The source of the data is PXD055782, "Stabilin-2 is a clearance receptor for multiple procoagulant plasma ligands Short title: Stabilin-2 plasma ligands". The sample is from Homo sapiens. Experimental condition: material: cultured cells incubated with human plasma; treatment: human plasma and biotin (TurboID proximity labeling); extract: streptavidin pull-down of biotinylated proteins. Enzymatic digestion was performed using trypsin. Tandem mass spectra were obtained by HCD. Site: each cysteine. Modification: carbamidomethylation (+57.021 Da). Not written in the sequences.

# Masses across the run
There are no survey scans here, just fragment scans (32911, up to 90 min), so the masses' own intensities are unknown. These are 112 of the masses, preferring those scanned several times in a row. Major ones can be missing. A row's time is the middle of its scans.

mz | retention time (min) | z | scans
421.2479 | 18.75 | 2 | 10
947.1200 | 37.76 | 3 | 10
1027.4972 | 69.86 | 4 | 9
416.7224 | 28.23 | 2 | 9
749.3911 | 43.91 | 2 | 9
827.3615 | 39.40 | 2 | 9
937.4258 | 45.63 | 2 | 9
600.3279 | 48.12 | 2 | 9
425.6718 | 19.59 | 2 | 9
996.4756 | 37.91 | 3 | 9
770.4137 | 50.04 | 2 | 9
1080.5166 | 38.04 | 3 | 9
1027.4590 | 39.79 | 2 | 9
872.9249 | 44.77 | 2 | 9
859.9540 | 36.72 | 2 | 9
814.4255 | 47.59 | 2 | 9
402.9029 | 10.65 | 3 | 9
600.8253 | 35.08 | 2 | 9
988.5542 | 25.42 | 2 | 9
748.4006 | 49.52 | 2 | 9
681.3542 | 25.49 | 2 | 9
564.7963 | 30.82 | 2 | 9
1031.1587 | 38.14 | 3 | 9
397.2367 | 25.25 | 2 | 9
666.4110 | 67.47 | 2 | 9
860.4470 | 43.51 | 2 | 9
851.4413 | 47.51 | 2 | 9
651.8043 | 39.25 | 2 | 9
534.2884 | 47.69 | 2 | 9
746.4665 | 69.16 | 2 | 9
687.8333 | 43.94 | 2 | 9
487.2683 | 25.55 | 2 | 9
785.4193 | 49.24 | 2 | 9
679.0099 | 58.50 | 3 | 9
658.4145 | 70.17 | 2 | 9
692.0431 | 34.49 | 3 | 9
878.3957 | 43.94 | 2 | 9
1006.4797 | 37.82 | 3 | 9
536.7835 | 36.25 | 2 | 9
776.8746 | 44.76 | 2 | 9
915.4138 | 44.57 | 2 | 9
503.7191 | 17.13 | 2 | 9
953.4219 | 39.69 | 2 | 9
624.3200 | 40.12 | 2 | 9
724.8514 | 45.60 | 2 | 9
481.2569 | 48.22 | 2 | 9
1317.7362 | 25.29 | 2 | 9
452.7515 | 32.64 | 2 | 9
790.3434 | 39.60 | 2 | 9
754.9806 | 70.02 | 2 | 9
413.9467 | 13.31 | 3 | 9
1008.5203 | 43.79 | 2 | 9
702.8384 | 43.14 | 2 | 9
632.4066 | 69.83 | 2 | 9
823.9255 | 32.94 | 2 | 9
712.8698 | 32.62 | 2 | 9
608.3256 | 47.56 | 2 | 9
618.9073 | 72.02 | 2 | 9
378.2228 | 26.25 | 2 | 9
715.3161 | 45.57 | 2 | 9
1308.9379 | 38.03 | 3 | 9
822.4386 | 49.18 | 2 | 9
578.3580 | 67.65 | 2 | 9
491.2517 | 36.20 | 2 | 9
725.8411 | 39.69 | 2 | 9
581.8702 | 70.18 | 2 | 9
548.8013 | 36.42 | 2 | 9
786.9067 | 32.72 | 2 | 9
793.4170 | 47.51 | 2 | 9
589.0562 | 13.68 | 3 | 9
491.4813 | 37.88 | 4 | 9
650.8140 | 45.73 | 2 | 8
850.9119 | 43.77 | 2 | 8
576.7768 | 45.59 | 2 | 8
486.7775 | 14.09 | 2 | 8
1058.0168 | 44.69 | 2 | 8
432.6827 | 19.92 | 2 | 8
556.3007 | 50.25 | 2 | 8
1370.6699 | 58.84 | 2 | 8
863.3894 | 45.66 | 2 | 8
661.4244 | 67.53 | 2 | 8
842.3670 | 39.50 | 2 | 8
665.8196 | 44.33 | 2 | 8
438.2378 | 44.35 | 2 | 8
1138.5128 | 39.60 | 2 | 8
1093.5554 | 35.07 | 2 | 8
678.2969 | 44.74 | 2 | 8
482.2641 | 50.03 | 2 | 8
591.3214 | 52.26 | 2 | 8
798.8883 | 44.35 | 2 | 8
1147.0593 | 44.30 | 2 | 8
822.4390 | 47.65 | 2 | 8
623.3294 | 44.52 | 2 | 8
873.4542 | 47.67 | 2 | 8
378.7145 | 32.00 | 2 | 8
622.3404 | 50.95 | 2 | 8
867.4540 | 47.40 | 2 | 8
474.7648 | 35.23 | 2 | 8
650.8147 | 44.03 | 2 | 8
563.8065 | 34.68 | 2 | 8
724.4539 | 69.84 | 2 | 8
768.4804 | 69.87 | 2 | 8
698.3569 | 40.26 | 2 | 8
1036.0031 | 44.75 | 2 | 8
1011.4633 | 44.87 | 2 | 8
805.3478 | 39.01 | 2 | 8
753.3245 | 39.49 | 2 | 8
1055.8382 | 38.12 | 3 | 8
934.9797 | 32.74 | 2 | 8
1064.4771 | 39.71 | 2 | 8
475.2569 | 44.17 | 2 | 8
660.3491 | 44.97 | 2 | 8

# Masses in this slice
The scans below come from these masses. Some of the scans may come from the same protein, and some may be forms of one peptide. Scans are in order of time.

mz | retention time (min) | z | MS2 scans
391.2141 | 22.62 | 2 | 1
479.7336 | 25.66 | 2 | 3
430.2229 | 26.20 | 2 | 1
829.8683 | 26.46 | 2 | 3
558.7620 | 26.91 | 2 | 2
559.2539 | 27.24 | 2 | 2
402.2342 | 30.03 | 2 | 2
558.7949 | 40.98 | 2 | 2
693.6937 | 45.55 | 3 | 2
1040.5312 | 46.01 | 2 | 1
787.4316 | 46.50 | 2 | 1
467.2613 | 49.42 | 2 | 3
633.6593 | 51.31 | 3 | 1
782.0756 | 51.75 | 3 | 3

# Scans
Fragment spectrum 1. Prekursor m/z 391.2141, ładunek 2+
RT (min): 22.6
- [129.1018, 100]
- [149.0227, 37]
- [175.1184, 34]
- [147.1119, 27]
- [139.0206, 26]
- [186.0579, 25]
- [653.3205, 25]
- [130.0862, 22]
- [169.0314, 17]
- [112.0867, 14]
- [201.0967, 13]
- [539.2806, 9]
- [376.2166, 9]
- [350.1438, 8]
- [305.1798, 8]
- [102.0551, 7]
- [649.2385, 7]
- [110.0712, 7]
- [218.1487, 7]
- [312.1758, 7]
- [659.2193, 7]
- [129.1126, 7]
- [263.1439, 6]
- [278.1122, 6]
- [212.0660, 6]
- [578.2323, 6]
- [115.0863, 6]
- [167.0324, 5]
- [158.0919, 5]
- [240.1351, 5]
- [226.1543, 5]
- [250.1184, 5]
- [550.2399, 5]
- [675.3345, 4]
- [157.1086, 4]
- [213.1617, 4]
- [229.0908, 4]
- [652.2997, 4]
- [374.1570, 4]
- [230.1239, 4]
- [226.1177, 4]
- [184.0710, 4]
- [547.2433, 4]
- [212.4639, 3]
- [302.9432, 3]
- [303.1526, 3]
Shortlist:
1. KNYASAK [0.99]
From: Nucleolar protein 58 (NOP58, Q9Y2X3)
Interpreted peaks: [(129.1018, "y1-H2O"), (130.0862, "y1-NH3"), (147.1119, "y1"), (218.1487, "y2"), (226.1177, "b2-NH3"), (305.1798, "y3"), (376.2166, "y4"), (539.2806, "y5"), (547.2433, "b5-NH3"), (653.3205, "y6")]

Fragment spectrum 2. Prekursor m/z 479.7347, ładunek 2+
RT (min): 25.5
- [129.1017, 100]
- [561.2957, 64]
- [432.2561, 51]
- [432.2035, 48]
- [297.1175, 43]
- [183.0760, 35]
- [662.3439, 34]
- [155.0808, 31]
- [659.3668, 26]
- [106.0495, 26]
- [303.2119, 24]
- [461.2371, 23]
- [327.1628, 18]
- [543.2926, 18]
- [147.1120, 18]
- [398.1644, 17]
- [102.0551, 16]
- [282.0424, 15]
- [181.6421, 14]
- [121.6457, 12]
Shortlist:
1. [Gln->pyro-Glu]-QANTEERK [0.99]
From: Gelsolin (GSN, P06396)
Interpreted peaks: [(102.0551, "imm(E)"), (129.1017, "y1-H2O"), (147.1120, "y1"), (155.0808, "a2"), (183.0760, "b2"), (297.1175, "b3"), (303.2119, "y2"), (398.1644, "b4"), (432.2561, "y3"), (561.2957, "y4"), (662.3439, "y5")]

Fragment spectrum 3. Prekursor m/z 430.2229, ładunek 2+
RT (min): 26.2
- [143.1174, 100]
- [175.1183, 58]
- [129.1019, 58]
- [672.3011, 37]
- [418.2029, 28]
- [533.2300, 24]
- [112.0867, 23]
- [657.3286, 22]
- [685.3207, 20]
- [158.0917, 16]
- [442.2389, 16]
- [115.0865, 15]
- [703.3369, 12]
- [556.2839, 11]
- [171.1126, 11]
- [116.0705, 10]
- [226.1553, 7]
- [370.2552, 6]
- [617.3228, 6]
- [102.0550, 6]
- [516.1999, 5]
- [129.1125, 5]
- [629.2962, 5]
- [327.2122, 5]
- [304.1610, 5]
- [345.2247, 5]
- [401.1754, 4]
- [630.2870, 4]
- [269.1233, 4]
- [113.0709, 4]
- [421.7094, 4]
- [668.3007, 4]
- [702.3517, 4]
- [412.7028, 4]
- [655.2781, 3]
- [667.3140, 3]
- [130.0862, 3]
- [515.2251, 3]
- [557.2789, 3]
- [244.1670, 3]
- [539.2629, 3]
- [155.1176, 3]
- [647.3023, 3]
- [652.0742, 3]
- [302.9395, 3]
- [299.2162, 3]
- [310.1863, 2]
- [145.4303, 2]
Shortlist:
1. GIRDNER [0.99]
From: Gelsolin (GSN, P06396)
Interpreted peaks: [(102.0550, "imm(E)"), (112.0867, "imm(R-NH3)"), (129.1125, "imm(R)"), (143.1174, "a2"), (158.0917, "y1-NH3"), (171.1126, "b2"), (175.1183, "y1"), (299.2162, "a3"), (304.1610, "y2"), (310.1863, "b3-NH3"), (327.2122, "b3"), (401.1754, "y3-NH3"), (418.2029, "y3"), (421.7094, "p-NH3++"), (442.2389, "b4"), (515.2251, "y4-H2O"), (516.1999, "y4-NH3"), (533.2300, "y4"), (556.2839, "b5"), (657.3286, "a6"), (667.3140, "b6-H2O"), (668.3007, "b6-NH3"), (672.3011, "y5-NH3"), (685.3207, "b6")]

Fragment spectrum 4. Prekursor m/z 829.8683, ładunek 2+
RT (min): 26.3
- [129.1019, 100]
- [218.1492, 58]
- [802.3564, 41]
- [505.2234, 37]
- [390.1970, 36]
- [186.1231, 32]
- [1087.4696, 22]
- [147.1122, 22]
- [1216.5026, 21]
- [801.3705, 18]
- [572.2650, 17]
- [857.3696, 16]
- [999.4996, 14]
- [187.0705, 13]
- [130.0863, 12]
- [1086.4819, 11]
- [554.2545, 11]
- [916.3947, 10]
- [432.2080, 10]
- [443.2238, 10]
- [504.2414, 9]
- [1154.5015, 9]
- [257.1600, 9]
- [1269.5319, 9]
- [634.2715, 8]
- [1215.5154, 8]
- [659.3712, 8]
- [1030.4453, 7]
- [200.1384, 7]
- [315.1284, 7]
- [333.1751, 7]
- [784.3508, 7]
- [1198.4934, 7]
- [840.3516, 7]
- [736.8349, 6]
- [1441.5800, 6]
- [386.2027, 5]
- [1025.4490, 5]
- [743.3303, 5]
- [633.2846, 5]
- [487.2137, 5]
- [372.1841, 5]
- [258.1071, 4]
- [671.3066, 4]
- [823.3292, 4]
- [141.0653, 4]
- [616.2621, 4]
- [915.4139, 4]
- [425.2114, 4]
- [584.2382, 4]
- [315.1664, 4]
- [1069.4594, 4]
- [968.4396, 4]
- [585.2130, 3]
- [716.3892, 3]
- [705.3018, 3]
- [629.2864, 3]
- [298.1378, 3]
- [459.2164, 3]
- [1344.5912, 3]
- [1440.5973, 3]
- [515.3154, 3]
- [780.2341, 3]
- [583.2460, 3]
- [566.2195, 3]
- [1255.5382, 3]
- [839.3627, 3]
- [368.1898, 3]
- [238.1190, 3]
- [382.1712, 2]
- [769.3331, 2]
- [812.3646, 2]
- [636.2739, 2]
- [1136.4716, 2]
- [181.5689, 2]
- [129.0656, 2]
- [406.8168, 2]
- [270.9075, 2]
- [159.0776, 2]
Shortlist:
1. ADAGKEGNNPAEN[Deamidated]GDAK [0.99]
From: Non-histone chromosomal protein HMG-17 (HMGN2, P05204)
Interpreted peaks: [(129.0656, "int. AG"), (129.1019, "y1-H2O"), (130.0863, "y1-NH3"), (147.1122, "y1"), (159.0776, "a2"), (186.1231, "int. GK"), (187.0705, "b2"), (200.1384, "y2-H2O"), (218.1492, "y2"), (257.1600, "int. AGK"), (258.1071, "b3"), (298.1378, "int. PAE"), (315.1284, "b4"), (315.1664, "y3-H2O"), (333.1751, "y3"), (372.1841, "y4-H2O"), (386.2027, "int. AGKE"), (390.1970, "y4"), (425.2114, "b5-H2O"), (443.2238, "b5"), (487.2137, "y5-H2O"), (505.2234, "y5"), (554.2545, "b6-H2O"), (572.2650, "b6"), (585.2130, "int. PAEN[Deamidated]GD"), (629.2864, "b7"), (634.2715, "y6"), (705.3018, "y7"), (736.8349, "y15++"), (743.3303, "b8"), (784.3508, "y8-H2O"), (802.3564, "y8"), (839.3627, "b9-H2O"), (840.3516, "b9-NH3"), (857.3696, "b9"), (916.3947, "y9"), (1030.4453, "y10"), (1069.4594, "y11-H2O"), (1087.4696, "y11"), (1154.5015, "b12"), (1198.4934, "y12-H2O"), (1216.5026, "y12"), (1269.5319, "b13"), (1344.5912, "y13"), (1441.5800, "b15")]

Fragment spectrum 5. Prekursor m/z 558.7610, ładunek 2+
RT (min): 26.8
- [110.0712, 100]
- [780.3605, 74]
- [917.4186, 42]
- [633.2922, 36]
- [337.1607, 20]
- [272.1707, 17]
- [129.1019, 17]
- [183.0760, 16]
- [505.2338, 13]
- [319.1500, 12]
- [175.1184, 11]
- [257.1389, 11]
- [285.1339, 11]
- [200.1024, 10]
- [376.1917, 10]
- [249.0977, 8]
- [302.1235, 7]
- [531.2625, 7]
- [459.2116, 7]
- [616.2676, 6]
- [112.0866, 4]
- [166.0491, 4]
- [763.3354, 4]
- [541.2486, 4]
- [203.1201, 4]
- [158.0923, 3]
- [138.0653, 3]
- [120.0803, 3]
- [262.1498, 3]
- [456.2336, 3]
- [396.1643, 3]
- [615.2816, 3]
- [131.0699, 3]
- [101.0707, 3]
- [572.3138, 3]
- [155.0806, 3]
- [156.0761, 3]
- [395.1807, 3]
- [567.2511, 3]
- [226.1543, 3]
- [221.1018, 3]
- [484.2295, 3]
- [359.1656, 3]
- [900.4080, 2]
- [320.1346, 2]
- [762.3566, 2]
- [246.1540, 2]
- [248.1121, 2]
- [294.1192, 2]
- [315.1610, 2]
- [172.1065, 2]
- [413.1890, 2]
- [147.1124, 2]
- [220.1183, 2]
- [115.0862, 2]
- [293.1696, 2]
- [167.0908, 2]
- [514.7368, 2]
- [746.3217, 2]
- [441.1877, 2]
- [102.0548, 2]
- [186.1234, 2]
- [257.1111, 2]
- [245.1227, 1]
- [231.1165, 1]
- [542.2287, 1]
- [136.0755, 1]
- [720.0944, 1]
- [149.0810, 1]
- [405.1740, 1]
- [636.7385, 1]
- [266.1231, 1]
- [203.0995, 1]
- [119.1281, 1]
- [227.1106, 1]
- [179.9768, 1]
Shortlist:
1. AQHFQENSR [0.99]
From: Propionyl-CoA carboxylase alpha chain, mitochondrial (PCCA, P05165)
Interpreted peaks: [(101.0707, "imm(Q)"), (102.0548, "imm(E)"), (110.0712, "imm(H)"), (112.0866, "imm(R-NH3)"), (120.0803, "imm(F)"), (158.0923, "y1-NH3"), (172.1065, "a2"), (175.1184, "y1"), (183.0760, "b2-NH3"), (200.1024, "b2"), (245.1227, "y2-NH3"), (257.1389, "int. HF-CO"), (262.1498, "y2"), (266.1231, "int. QH"), (285.1339, "int. HF"), (319.1500, "b3-H2O"), (320.1346, "b3-NH3"), (337.1607, "b3"), (359.1656, "y3-NH3"), (376.1917, "y3"), (405.1740, "int. FQE"), (413.1890, "int. QHF"), (456.2336, "a4"), (459.2116, "y7++"), (484.2295, "b4"), (505.2338, "y4"), (541.2486, "int. QHFQ"), (615.2816, "y5-H2O"), (616.2676, "y5-NH3"), (633.2922, "y5"), (762.3566, "y6-H2O"), (763.3354, "y6-NH3"), (780.3605, "y6"), (917.4186, "y7")]

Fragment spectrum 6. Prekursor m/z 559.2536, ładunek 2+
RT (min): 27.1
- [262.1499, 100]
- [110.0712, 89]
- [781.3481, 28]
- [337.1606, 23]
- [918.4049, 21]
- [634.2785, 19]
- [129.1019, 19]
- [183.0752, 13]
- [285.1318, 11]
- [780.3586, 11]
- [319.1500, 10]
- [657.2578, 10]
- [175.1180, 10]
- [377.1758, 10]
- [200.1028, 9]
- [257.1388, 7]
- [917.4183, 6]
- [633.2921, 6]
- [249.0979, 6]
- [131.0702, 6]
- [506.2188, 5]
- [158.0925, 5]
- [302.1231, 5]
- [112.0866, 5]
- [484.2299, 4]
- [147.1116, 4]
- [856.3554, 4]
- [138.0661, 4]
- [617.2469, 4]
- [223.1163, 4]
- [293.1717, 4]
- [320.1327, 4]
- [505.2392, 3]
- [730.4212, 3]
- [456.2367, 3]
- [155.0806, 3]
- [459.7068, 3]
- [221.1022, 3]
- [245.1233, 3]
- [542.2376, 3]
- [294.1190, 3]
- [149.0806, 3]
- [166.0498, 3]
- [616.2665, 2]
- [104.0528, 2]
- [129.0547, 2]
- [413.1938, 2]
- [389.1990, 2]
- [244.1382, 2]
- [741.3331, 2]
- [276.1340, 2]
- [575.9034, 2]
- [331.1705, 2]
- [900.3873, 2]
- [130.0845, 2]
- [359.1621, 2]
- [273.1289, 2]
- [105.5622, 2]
Against scan 5, this peptide measures about 0.99 Da heavier. Recurring here: scan 5's b2, b3, b4, y1 and y2. Shifted by that mass: that scan's y3 to 377.1758, y4 to 506.2188, y5 to 634.2785, y6 to 781.3481, y7 to 918.4049.
Shortlist:
1. AQHFQEN[Deamidated]SR [0.99]
From: Propionyl-CoA carboxylase alpha chain, mitochondrial (PCCA, P05165)
Interpreted peaks: [(110.0712, "imm(H)"), (112.0866, "imm(R-NH3)"), (158.0925, "y1-NH3"), (175.1180, "y1"), (183.0752, "b2-NH3"), (200.1028, "b2"), (244.1382, "y2-H2O"), (245.1233, "y2-NH3"), (257.1388, "int. HF-CO"), (262.1499, "y2"), (276.1340, "int. FQ"), (285.1318, "int. HF"), (319.1500, "b3-H2O"), (320.1327, "b3-NH3"), (337.1606, "b3"), (359.1621, "y3-H2O"), (377.1758, "y3"), (413.1938, "int. QHF"), (456.2367, "a4"), (459.7068, "y7++"), (484.2299, "b4"), (506.2188, "y4"), (542.2376, "int. HFQE"), (616.2665, "y5-H2O"), (617.2469, "y5-NH3"), (634.2785, "y5"), (741.3331, "b6"), (781.3481, "y6"), (856.3554, "b7"), (900.3873, "y7-H2O"), (918.4049, "y7")]

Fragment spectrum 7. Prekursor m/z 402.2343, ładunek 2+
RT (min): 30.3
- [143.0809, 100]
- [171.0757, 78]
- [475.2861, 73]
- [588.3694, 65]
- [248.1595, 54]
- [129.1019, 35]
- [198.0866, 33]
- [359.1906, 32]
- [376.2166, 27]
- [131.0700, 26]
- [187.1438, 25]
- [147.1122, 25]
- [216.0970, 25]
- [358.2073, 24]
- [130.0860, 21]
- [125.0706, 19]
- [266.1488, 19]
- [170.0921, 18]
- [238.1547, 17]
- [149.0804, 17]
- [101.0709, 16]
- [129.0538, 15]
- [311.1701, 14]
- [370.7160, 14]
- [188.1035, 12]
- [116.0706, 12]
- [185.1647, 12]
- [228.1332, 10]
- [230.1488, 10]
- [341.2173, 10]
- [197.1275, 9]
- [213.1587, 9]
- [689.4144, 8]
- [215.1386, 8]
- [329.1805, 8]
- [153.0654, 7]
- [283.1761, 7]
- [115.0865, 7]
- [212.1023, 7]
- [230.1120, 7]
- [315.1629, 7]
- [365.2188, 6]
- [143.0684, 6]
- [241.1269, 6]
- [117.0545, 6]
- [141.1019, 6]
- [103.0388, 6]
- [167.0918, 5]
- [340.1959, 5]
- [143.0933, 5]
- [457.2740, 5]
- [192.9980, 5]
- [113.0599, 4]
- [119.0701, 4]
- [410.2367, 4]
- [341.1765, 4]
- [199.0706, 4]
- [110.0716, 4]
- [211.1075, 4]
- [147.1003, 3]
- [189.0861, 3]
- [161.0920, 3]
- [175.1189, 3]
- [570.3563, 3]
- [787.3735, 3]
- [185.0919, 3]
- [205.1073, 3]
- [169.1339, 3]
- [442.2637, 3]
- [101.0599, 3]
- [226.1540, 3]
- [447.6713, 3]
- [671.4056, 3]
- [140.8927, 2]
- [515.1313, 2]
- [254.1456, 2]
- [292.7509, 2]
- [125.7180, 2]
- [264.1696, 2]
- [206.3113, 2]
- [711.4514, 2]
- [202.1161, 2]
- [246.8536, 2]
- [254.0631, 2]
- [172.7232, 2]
Shortlist:
1. NTLLQSK [0.95]
From: Testis-specific basic protein Y 2 (BPY2, O14599)
Interpreted peaks: [(101.0709, "imm(Q)"), (129.1019, "y1-H2O"), (130.0860, "y1-NH3"), (147.1122, "y1"), (188.1035, "a2"), (198.0866, "b2-H2O"), (199.0706, "b2-NH3"), (216.0970, "b2"), (311.1701, "b3-H2O"), (329.1805, "b3"), (442.2637, "b4"), (457.2740, "y4-H2O"), (475.2861, "y4"), (570.3563, "y5-H2O"), (588.3694, "y5"), (671.4056, "y6-H2O"), (689.4144, "y6")]

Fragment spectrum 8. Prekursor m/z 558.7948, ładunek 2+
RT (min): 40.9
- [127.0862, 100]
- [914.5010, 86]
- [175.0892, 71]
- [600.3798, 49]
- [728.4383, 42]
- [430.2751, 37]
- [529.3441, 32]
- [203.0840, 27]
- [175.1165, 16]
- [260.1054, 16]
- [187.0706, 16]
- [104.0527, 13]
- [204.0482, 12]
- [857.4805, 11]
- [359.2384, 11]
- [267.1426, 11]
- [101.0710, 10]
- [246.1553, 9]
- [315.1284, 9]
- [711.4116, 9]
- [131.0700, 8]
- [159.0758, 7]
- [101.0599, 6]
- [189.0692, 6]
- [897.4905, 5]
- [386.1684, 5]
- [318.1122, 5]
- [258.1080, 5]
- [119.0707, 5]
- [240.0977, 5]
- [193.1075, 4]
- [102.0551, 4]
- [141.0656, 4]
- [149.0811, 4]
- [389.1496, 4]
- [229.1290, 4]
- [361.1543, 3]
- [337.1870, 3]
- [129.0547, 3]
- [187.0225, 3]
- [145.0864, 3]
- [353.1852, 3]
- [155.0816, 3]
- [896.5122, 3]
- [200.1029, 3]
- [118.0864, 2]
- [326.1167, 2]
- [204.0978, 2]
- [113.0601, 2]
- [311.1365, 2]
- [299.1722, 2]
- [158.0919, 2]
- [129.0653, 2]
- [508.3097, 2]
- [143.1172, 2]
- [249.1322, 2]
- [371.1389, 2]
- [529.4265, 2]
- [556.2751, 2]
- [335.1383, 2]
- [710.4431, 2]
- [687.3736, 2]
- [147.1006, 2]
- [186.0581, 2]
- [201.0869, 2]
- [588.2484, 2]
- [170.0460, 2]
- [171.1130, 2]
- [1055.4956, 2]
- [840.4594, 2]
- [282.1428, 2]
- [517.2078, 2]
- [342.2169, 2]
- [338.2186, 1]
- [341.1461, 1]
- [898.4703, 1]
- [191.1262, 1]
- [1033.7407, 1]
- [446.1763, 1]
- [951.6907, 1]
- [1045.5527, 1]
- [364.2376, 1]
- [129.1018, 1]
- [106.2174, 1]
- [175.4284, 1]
Shortlist:
1. AMGEQAVALAR [0.99]
From: Propionyl-CoA carboxylase alpha chain, mitochondrial (PCCA, P05165)
Interpreted peaks: [(101.0710, "imm(Q)"), (102.0551, "imm(E)"), (104.0527, "imm(M)"), (143.1172, "int. AV-CO"), (158.0919, "y1-NH3"), (159.0758, "int. GE-CO"), (171.1130, "int. AV"), (175.0892, "a2"), (175.1165, "y1"), (187.0706, "int. GE"), (189.0692, "int. MG"), (200.1029, "int. QA"), (203.0840, "b2"), (229.1290, "y2-NH3"), (240.0977, "int. EQ-H2O"), (246.1553, "y2"), (258.1080, "int. EQ"), (260.1054, "b3"), (299.1722, "int. QAV"), (315.1284, "int. GEQ"), (318.1122, "int. MGE"), (359.2384, "y3"), (361.1543, "a4"), (371.1389, "b4-H2O"), (386.1684, "int. GEQA"), (389.1496, "b4"), (430.2751, "y4"), (517.2078, "b5"), (529.3441, "y5"), (588.2484, "b6"), (600.3798, "y6"), (711.4116, "y7-NH3"), (728.4383, "y7"), (840.4594, "y8-NH3"), (857.4805, "y8"), (914.5010, "y9")]

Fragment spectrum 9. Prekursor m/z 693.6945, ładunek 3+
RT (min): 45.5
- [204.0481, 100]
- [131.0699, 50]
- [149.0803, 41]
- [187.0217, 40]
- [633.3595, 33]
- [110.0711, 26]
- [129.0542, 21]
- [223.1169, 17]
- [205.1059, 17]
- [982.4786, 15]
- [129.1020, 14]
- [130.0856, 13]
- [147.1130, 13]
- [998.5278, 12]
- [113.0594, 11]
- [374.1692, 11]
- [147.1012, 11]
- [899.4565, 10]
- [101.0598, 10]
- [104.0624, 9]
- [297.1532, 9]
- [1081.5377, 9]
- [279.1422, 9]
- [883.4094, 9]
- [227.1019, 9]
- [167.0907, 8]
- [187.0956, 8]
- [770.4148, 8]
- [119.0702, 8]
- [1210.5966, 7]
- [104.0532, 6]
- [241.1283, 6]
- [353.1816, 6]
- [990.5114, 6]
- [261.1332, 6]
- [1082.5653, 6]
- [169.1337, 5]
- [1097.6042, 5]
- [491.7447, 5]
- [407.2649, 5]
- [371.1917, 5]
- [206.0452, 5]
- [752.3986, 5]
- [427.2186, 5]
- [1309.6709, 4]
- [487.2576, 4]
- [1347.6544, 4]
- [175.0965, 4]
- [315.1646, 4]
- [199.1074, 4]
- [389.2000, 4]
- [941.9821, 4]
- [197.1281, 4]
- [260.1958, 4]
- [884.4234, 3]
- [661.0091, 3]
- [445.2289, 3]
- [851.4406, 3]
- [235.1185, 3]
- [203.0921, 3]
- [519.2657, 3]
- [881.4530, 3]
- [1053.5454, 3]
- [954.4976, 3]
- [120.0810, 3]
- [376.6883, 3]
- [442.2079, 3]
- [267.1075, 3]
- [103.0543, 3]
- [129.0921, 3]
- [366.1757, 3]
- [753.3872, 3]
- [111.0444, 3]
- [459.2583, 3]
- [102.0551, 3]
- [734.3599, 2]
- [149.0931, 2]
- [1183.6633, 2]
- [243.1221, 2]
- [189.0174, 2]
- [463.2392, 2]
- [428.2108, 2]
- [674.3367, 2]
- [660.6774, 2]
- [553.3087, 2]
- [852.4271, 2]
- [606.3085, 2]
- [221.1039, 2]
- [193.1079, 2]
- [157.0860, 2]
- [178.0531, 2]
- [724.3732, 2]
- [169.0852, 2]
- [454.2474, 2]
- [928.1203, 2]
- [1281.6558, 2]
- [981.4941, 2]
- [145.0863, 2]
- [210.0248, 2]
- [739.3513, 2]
Shortlist:
1. VPEARPNSMVVEHPEFLK [0.99]
From: Gelsolin (GSN, P06396)
Interpreted peaks: [(102.0551, "imm(E)"), (104.0532, "imm(M)"), (110.0711, "imm(H)"), (120.0810, "imm(F)"), (129.1020, "y1-H2O"), (130.0856, "y1-NH3"), (147.1130, "y1"), (169.1337, "a2"), (197.1281, "b2"), (260.1958, "y2"), (366.1757, "int. VEH"), (374.1692, "int. PEF"), (407.2649, "y3"), (487.2576, "int. PEFL"), (491.7447, "b9++"), (553.3087, "b5"), (606.3085, "y10-NH3++"), (633.3595, "y5"), (752.3986, "y6-H2O"), (753.3872, "y6-NH3"), (770.4148, "y6"), (851.4406, "b8"), (881.4530, "y7-H2O"), (899.4565, "y7"), (941.9821, "y16++"), (981.4941, "y8-NH3"), (982.4786, "b9"), (990.5114, "y17++"), (998.5278, "y8"), (1053.5454, "a10"), (1081.5377, "b10"), (1097.6042, "y9"), (1281.6558, "a12"), (1309.6709, "b12")]

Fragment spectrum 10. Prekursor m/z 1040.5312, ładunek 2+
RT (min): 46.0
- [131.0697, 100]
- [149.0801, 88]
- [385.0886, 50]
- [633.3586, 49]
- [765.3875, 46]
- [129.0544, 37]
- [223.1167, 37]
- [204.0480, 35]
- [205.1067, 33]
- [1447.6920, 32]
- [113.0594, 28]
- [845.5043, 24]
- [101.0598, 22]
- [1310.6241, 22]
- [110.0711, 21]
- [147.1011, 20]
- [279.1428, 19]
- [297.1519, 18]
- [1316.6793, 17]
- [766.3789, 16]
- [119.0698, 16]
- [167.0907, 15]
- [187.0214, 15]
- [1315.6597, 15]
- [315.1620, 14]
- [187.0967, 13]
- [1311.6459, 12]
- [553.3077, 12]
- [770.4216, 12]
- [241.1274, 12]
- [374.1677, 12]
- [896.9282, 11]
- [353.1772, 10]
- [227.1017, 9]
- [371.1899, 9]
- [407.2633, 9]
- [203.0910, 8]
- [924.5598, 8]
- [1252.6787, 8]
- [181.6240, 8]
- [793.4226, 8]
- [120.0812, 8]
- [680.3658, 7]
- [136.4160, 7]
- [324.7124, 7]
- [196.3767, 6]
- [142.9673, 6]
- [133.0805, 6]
Compared with scan 9, this peptide measures about 0.99 Da heavier. Shared peaks include scan 9's b5, y3, y5 and y6.
Shortlist:
1. VPEARPN[Deamidated]SMVVEHPEFLK [0.80]
From: Gelsolin (GSN, P06396), if the peptide is right
Interpreted peaks: [(110.0711, "imm(H)"), (120.0812, "imm(F)"), (374.1677, "int. PEF"), (407.2633, "y3"), (553.3077, "b5"), (633.3586, "y5"), (765.3875, "b7"), (770.4216, "y6"), (1310.6241, "b12"), (1315.6597, "y11"), (1447.6920, "b13")]

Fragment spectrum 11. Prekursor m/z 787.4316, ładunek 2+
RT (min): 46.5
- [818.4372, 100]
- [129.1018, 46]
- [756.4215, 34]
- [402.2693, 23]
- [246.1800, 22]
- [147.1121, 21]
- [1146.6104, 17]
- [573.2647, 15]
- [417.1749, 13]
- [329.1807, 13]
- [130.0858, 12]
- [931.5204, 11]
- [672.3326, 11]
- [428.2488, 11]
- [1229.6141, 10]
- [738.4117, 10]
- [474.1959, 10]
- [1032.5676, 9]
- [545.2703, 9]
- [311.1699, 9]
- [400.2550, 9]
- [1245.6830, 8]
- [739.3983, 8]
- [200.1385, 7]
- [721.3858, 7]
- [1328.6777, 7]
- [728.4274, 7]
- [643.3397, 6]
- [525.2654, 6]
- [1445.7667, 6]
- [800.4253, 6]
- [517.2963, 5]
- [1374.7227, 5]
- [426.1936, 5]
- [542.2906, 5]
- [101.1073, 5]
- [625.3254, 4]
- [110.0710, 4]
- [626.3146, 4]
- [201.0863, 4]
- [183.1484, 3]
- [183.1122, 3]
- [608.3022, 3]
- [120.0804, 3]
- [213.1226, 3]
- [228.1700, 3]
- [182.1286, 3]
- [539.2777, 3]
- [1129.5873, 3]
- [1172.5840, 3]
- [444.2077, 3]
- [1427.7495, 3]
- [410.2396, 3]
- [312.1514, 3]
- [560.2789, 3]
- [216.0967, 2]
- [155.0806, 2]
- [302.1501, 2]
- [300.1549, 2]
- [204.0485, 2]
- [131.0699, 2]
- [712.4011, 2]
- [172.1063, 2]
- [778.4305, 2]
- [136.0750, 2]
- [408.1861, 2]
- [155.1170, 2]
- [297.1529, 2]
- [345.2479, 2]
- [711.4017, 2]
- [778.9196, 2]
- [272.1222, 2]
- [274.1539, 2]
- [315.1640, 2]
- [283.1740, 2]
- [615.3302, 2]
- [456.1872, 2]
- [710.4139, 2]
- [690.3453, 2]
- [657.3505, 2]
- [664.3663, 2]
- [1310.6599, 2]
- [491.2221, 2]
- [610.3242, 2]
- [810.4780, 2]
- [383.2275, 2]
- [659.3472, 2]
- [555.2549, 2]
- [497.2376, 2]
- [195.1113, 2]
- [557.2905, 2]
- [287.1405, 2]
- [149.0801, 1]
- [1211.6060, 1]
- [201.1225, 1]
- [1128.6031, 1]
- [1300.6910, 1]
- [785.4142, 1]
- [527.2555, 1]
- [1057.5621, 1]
Shortlist:
1. KAEVNTIPGFDGVVK [0.99]
From: Propionyl-CoA carboxylase alpha chain, mitochondrial (PCCA, P05165)
Interpreted peaks: [(101.1073, "a1"), (120.0804, "imm(F)"), (129.1018, "y1-H2O"), (130.0858, "y1-NH3"), (147.1121, "y1"), (155.0806, "int. PG"), (182.1286, "b2-H2O"), (183.1122, "b2-NH3"), (200.1385, "b2"), (201.0863, "int. AE"), (216.0967, "int. NT"), (228.1700, "y2-H2O"), (246.1800, "y2"), (272.1222, "int. DGV"), (297.1529, "int. VNT-H2O"), (300.1549, "int. AEV"), (302.1501, "int. PGF"), (311.1699, "b3-H2O"), (312.1514, "b3-NH3"), (315.1640, "int. VNT"), (329.1807, "b3"), (345.2479, "y3"), (400.2550, "a4"), (402.2693, "y4"), (410.2396, "b4-H2O"), (417.1749, "int. PGFD"), (428.2488, "b4"), (444.2077, "int. EVNT"), (474.1959, "int. PGFDG"), (517.2963, "y5"), (525.2654, "b5-NH3"), (542.2906, "b5"), (573.2647, "int. PGFDGV"), (625.3254, "b6-H2O"), (626.3146, "b6-NH3"), (643.3397, "b6"), (664.3663, "y6"), (721.3858, "y7"), (728.4274, "a7"), (738.4117, "b7-H2O"), (739.3983, "b7-NH3"), (756.4215, "b7"), (778.4305, "p-H2O++"), (778.9196, "p-NH3++"), (800.4253, "y8-H2O"), (818.4372, "y8"), (931.5204, "y9"), (1032.5676, "y10"), (1057.5621, "b10"), (1128.6031, "y11-H2O"), (1129.5873, "y11-NH3"), (1146.6104, "y11"), (1172.5840, "b11"), (1211.6060, "b12-H2O"), (1229.6141, "b12"), (1245.6830, "y12"), (1300.6910, "a13"), (1310.6599, "b13-H2O"), (1328.6777, "b13"), (1374.7227, "y13"), (1427.7495, "b14"), (1445.7667, "y14")]

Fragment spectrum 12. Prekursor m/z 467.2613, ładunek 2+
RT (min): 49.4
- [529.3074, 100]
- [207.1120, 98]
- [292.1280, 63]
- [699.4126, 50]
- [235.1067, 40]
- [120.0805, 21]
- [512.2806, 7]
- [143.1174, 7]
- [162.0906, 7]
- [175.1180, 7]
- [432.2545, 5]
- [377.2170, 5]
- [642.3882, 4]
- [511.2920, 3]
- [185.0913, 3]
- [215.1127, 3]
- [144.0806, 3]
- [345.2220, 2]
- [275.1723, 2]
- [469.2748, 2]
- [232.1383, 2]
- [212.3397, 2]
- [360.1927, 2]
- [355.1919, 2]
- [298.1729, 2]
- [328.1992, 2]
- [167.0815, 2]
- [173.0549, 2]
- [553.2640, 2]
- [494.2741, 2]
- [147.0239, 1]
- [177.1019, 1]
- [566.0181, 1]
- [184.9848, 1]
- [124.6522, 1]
Shortlist:
1. SFGLPSIGR [0.99]
From: Propionyl-CoA carboxylase alpha chain, mitochondrial (PCCA, P05165)
Interpreted peaks: [(120.0805, "imm(F)"), (167.0815, "int. PS-H2O"), (175.1180, "y1"), (185.0913, "int. PS"), (207.1120, "a2"), (215.1127, "y2-NH3"), (232.1383, "y2"), (235.1067, "b2"), (292.1280, "b3"), (298.1729, "int. LPS"), (328.1992, "y3-NH3"), (345.2220, "y3"), (432.2545, "y4"), (511.2920, "y5-H2O"), (512.2806, "y5-NH3"), (529.3074, "y5"), (642.3882, "y6"), (699.4126, "y7")]

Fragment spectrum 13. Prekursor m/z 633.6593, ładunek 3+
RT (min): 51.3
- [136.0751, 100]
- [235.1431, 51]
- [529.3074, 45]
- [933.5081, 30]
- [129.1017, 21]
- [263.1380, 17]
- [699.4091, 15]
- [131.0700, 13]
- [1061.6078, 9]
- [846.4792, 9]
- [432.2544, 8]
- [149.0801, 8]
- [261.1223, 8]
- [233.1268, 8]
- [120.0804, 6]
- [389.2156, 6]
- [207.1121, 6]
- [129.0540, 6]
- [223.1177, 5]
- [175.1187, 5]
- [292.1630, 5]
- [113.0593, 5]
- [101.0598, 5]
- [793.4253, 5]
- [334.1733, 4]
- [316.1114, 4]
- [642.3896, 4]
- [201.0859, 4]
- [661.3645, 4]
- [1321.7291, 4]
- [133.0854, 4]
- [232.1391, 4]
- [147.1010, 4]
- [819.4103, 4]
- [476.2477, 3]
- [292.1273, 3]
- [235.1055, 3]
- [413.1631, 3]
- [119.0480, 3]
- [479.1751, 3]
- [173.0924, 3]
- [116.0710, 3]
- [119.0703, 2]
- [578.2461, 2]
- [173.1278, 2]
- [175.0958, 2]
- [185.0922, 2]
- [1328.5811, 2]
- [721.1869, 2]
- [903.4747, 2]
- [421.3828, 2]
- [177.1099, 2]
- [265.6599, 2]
Against scan 12, this peptide measures about 965.45 Da heavier. Recurring here: scan 12's y1, y2, y4, y5, y6 and y7.
Shortlist:
1. VYAEDPYKSFGLPSIGR [0.99]
From: Propionyl-CoA carboxylase alpha chain, mitochondrial (PCCA, P05165)
Interpreted peaks: [(120.0804, "imm(F)"), (136.0751, "imm(Y)"), (173.0924, "int. AE-CO"), (175.1187, "y1"), (185.0922, "int. PS"), (201.0859, "int. AE"), (207.1121, "int. YA-CO"), (232.1391, "y2"), (233.1268, "int. PY-CO"), (235.1055, "int. YA"), (235.1431, "a2"), (261.1223, "int. PY"), (263.1380, "b2"), (292.1273, "int. SFG"), (292.1630, "int. YK"), (316.1114, "int. AED"), (334.1733, "b3"), (389.2156, "int. PYK"), (413.1631, "int. AEDP"), (432.2544, "y4"), (476.2477, "int. PYKS"), (479.1751, "int. YAED"), (529.3074, "y5"), (578.2461, "b5"), (642.3896, "y6"), (661.3645, "y12++"), (699.4091, "y7"), (846.4792, "y8"), (933.5081, "y9"), (1061.6078, "y10"), (1321.7291, "y12")]

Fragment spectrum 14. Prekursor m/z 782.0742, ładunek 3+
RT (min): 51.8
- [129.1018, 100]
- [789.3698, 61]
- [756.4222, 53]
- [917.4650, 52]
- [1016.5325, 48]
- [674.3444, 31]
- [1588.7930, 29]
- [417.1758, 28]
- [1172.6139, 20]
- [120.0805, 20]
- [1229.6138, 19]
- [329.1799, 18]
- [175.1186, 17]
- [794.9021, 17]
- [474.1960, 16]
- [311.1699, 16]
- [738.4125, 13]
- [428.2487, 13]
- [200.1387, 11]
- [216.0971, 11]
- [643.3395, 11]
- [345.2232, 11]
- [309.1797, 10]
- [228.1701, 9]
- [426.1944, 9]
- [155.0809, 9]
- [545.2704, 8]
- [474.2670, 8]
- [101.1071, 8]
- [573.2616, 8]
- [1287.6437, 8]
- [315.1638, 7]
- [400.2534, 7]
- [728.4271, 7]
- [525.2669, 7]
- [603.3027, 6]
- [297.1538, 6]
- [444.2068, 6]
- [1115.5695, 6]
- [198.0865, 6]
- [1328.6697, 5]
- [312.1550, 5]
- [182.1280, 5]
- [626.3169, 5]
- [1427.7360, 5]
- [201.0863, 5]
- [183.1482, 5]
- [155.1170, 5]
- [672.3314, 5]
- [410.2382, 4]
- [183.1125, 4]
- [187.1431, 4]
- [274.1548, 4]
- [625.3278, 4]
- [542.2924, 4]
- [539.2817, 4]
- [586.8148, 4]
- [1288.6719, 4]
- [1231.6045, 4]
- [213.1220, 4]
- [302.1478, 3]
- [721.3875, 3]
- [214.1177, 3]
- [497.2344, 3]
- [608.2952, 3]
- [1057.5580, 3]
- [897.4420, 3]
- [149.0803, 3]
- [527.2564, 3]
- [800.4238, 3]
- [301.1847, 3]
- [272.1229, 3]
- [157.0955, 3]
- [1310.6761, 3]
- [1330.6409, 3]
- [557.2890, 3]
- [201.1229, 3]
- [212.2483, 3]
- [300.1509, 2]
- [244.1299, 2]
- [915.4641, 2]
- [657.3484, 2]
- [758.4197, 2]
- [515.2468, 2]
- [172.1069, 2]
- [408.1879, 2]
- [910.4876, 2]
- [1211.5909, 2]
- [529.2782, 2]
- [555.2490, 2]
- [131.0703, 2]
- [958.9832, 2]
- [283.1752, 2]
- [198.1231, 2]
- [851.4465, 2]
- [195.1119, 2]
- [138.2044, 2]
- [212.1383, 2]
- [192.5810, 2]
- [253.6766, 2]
Relative to scan 11, the neutral mass is about 770.35 Da heavier. Recurring here: scan 11's b4, b5, b6, b7, b10, b12, b13 and b14. Shifted by that mass: that scan's y1 to 917.4650 (y8 here), y2 to 1016.5325 (y9 here), y5 to 1287.6437 (y12 here), y8 to 1588.7930 (y15 here).
Shortlist:
1. KAEVNTIPGFDGVVKDAEEAVR [0.99]
From: Propionyl-CoA carboxylase alpha chain, mitochondrial (PCCA, P05165)
Interpreted peaks: [(101.1071, "a1"), (120.0805, "imm(F)"), (129.1018, "int. GV-CO"), (155.0809, "int. PG"), (157.0955, "int. GV"), (175.1186, "y1"), (182.1280, "b2-H2O"), (183.1125, "b2-NH3"), (198.0865, "int. NT-H2O"), (200.1387, "b2"), (201.0863, "int. AE"), (214.1177, "int. VN"), (216.0971, "int. NT"), (228.1701, "int. VK"), (244.1299, "int. KD"), (272.1229, "int. DGV"), (297.1538, "int. VNT-H2O"), (301.1847, "a3"), (302.1478, "int. PGF"), (311.1699, "b3-H2O"), (312.1550, "b3-NH3"), (315.1638, "int. VNT"), (329.1799, "b3"), (345.2232, "y3"), (400.2534, "a4"), (410.2382, "b4-H2O"), (417.1758, "int. PGFD"), (428.2487, "b4"), (444.2068, "int. EVNT"), (474.1960, "int. PGFDG"), (474.2670, "y4"), (525.2669, "b5-NH3"), (529.2782, "b10++"), (542.2924, "b5"), (573.2616, "int. PGFDGV"), (586.8148, "y11++"), (603.3027, "y5"), (625.3278, "b6-H2O"), (626.3169, "b6-NH3"), (643.3395, "b6"), (674.3444, "y6"), (728.4271, "a7"), (738.4125, "b7-H2O"), (756.4222, "b7"), (789.3698, "y7"), (794.9021, "y15++"), (851.4465, "y16++"), (910.4876, "b9"), (917.4650, "y8"), (958.9832, "y18++"), (1016.5325, "y9"), (1057.5580, "b10"), (1172.6139, "p++"), (1211.5909, "b12-H2O"), (1229.6138, "b12"), (1287.6437, "y12"), (1310.6761, "b13-H2O"), (1328.6697, "b13"), (1427.7360, "b14"), (1588.7930, "y15")]

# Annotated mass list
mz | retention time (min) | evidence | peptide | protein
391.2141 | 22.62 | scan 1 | KNYASAK | NOP58
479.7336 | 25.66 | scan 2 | [Gln->pyro-Glu]-QANTEERK | GSN
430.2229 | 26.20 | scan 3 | GIRDNER | GSN
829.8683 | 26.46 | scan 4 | ADAGKEGNNPAEN[Deamidated]GDAK | HMGN2
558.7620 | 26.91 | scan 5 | AQHFQENSR | PCCA
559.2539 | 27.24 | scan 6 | AQHFQEN[Deamidated]SR | PCCA
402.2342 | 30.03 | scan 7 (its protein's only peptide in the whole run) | NTLLQSK | BPY2 (rests on one peptide)
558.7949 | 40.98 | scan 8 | AMGEQAVALAR | PCCA
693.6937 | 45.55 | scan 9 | VPEARPNSMVVEHPEFLK | GSN
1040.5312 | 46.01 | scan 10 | VPEARPN[Deamidated]SMVVEHPEFLK (uncertain) | GSN, if the peptide is right
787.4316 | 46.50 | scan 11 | KAEVNTIPGFDGVVK | PCCA
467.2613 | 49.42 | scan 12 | SFGLPSIGR | PCCA
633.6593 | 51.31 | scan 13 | VYAEDPYKSFGLPSIGR | PCCA
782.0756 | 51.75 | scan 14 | KAEVNTIPGFDGVVKDAEEAVR | PCCA

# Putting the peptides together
- Scans 2, 3 and 9: 3 peptides of Gelsolin (GSN, P06396). These scans cover residues 44-61, 246-252 and 349-356 of its 782 residues. Scan 10 may belong here too.
- Scans 5, 6, 8, 11, 12, 13 and 14: 6 peptides of Propionyl-CoA carboxylase alpha chain, mitochondrial (PCCA, P05165). These scans cover residues 186-207, 315-325, 400-416 and 540-548 of its 728 residues.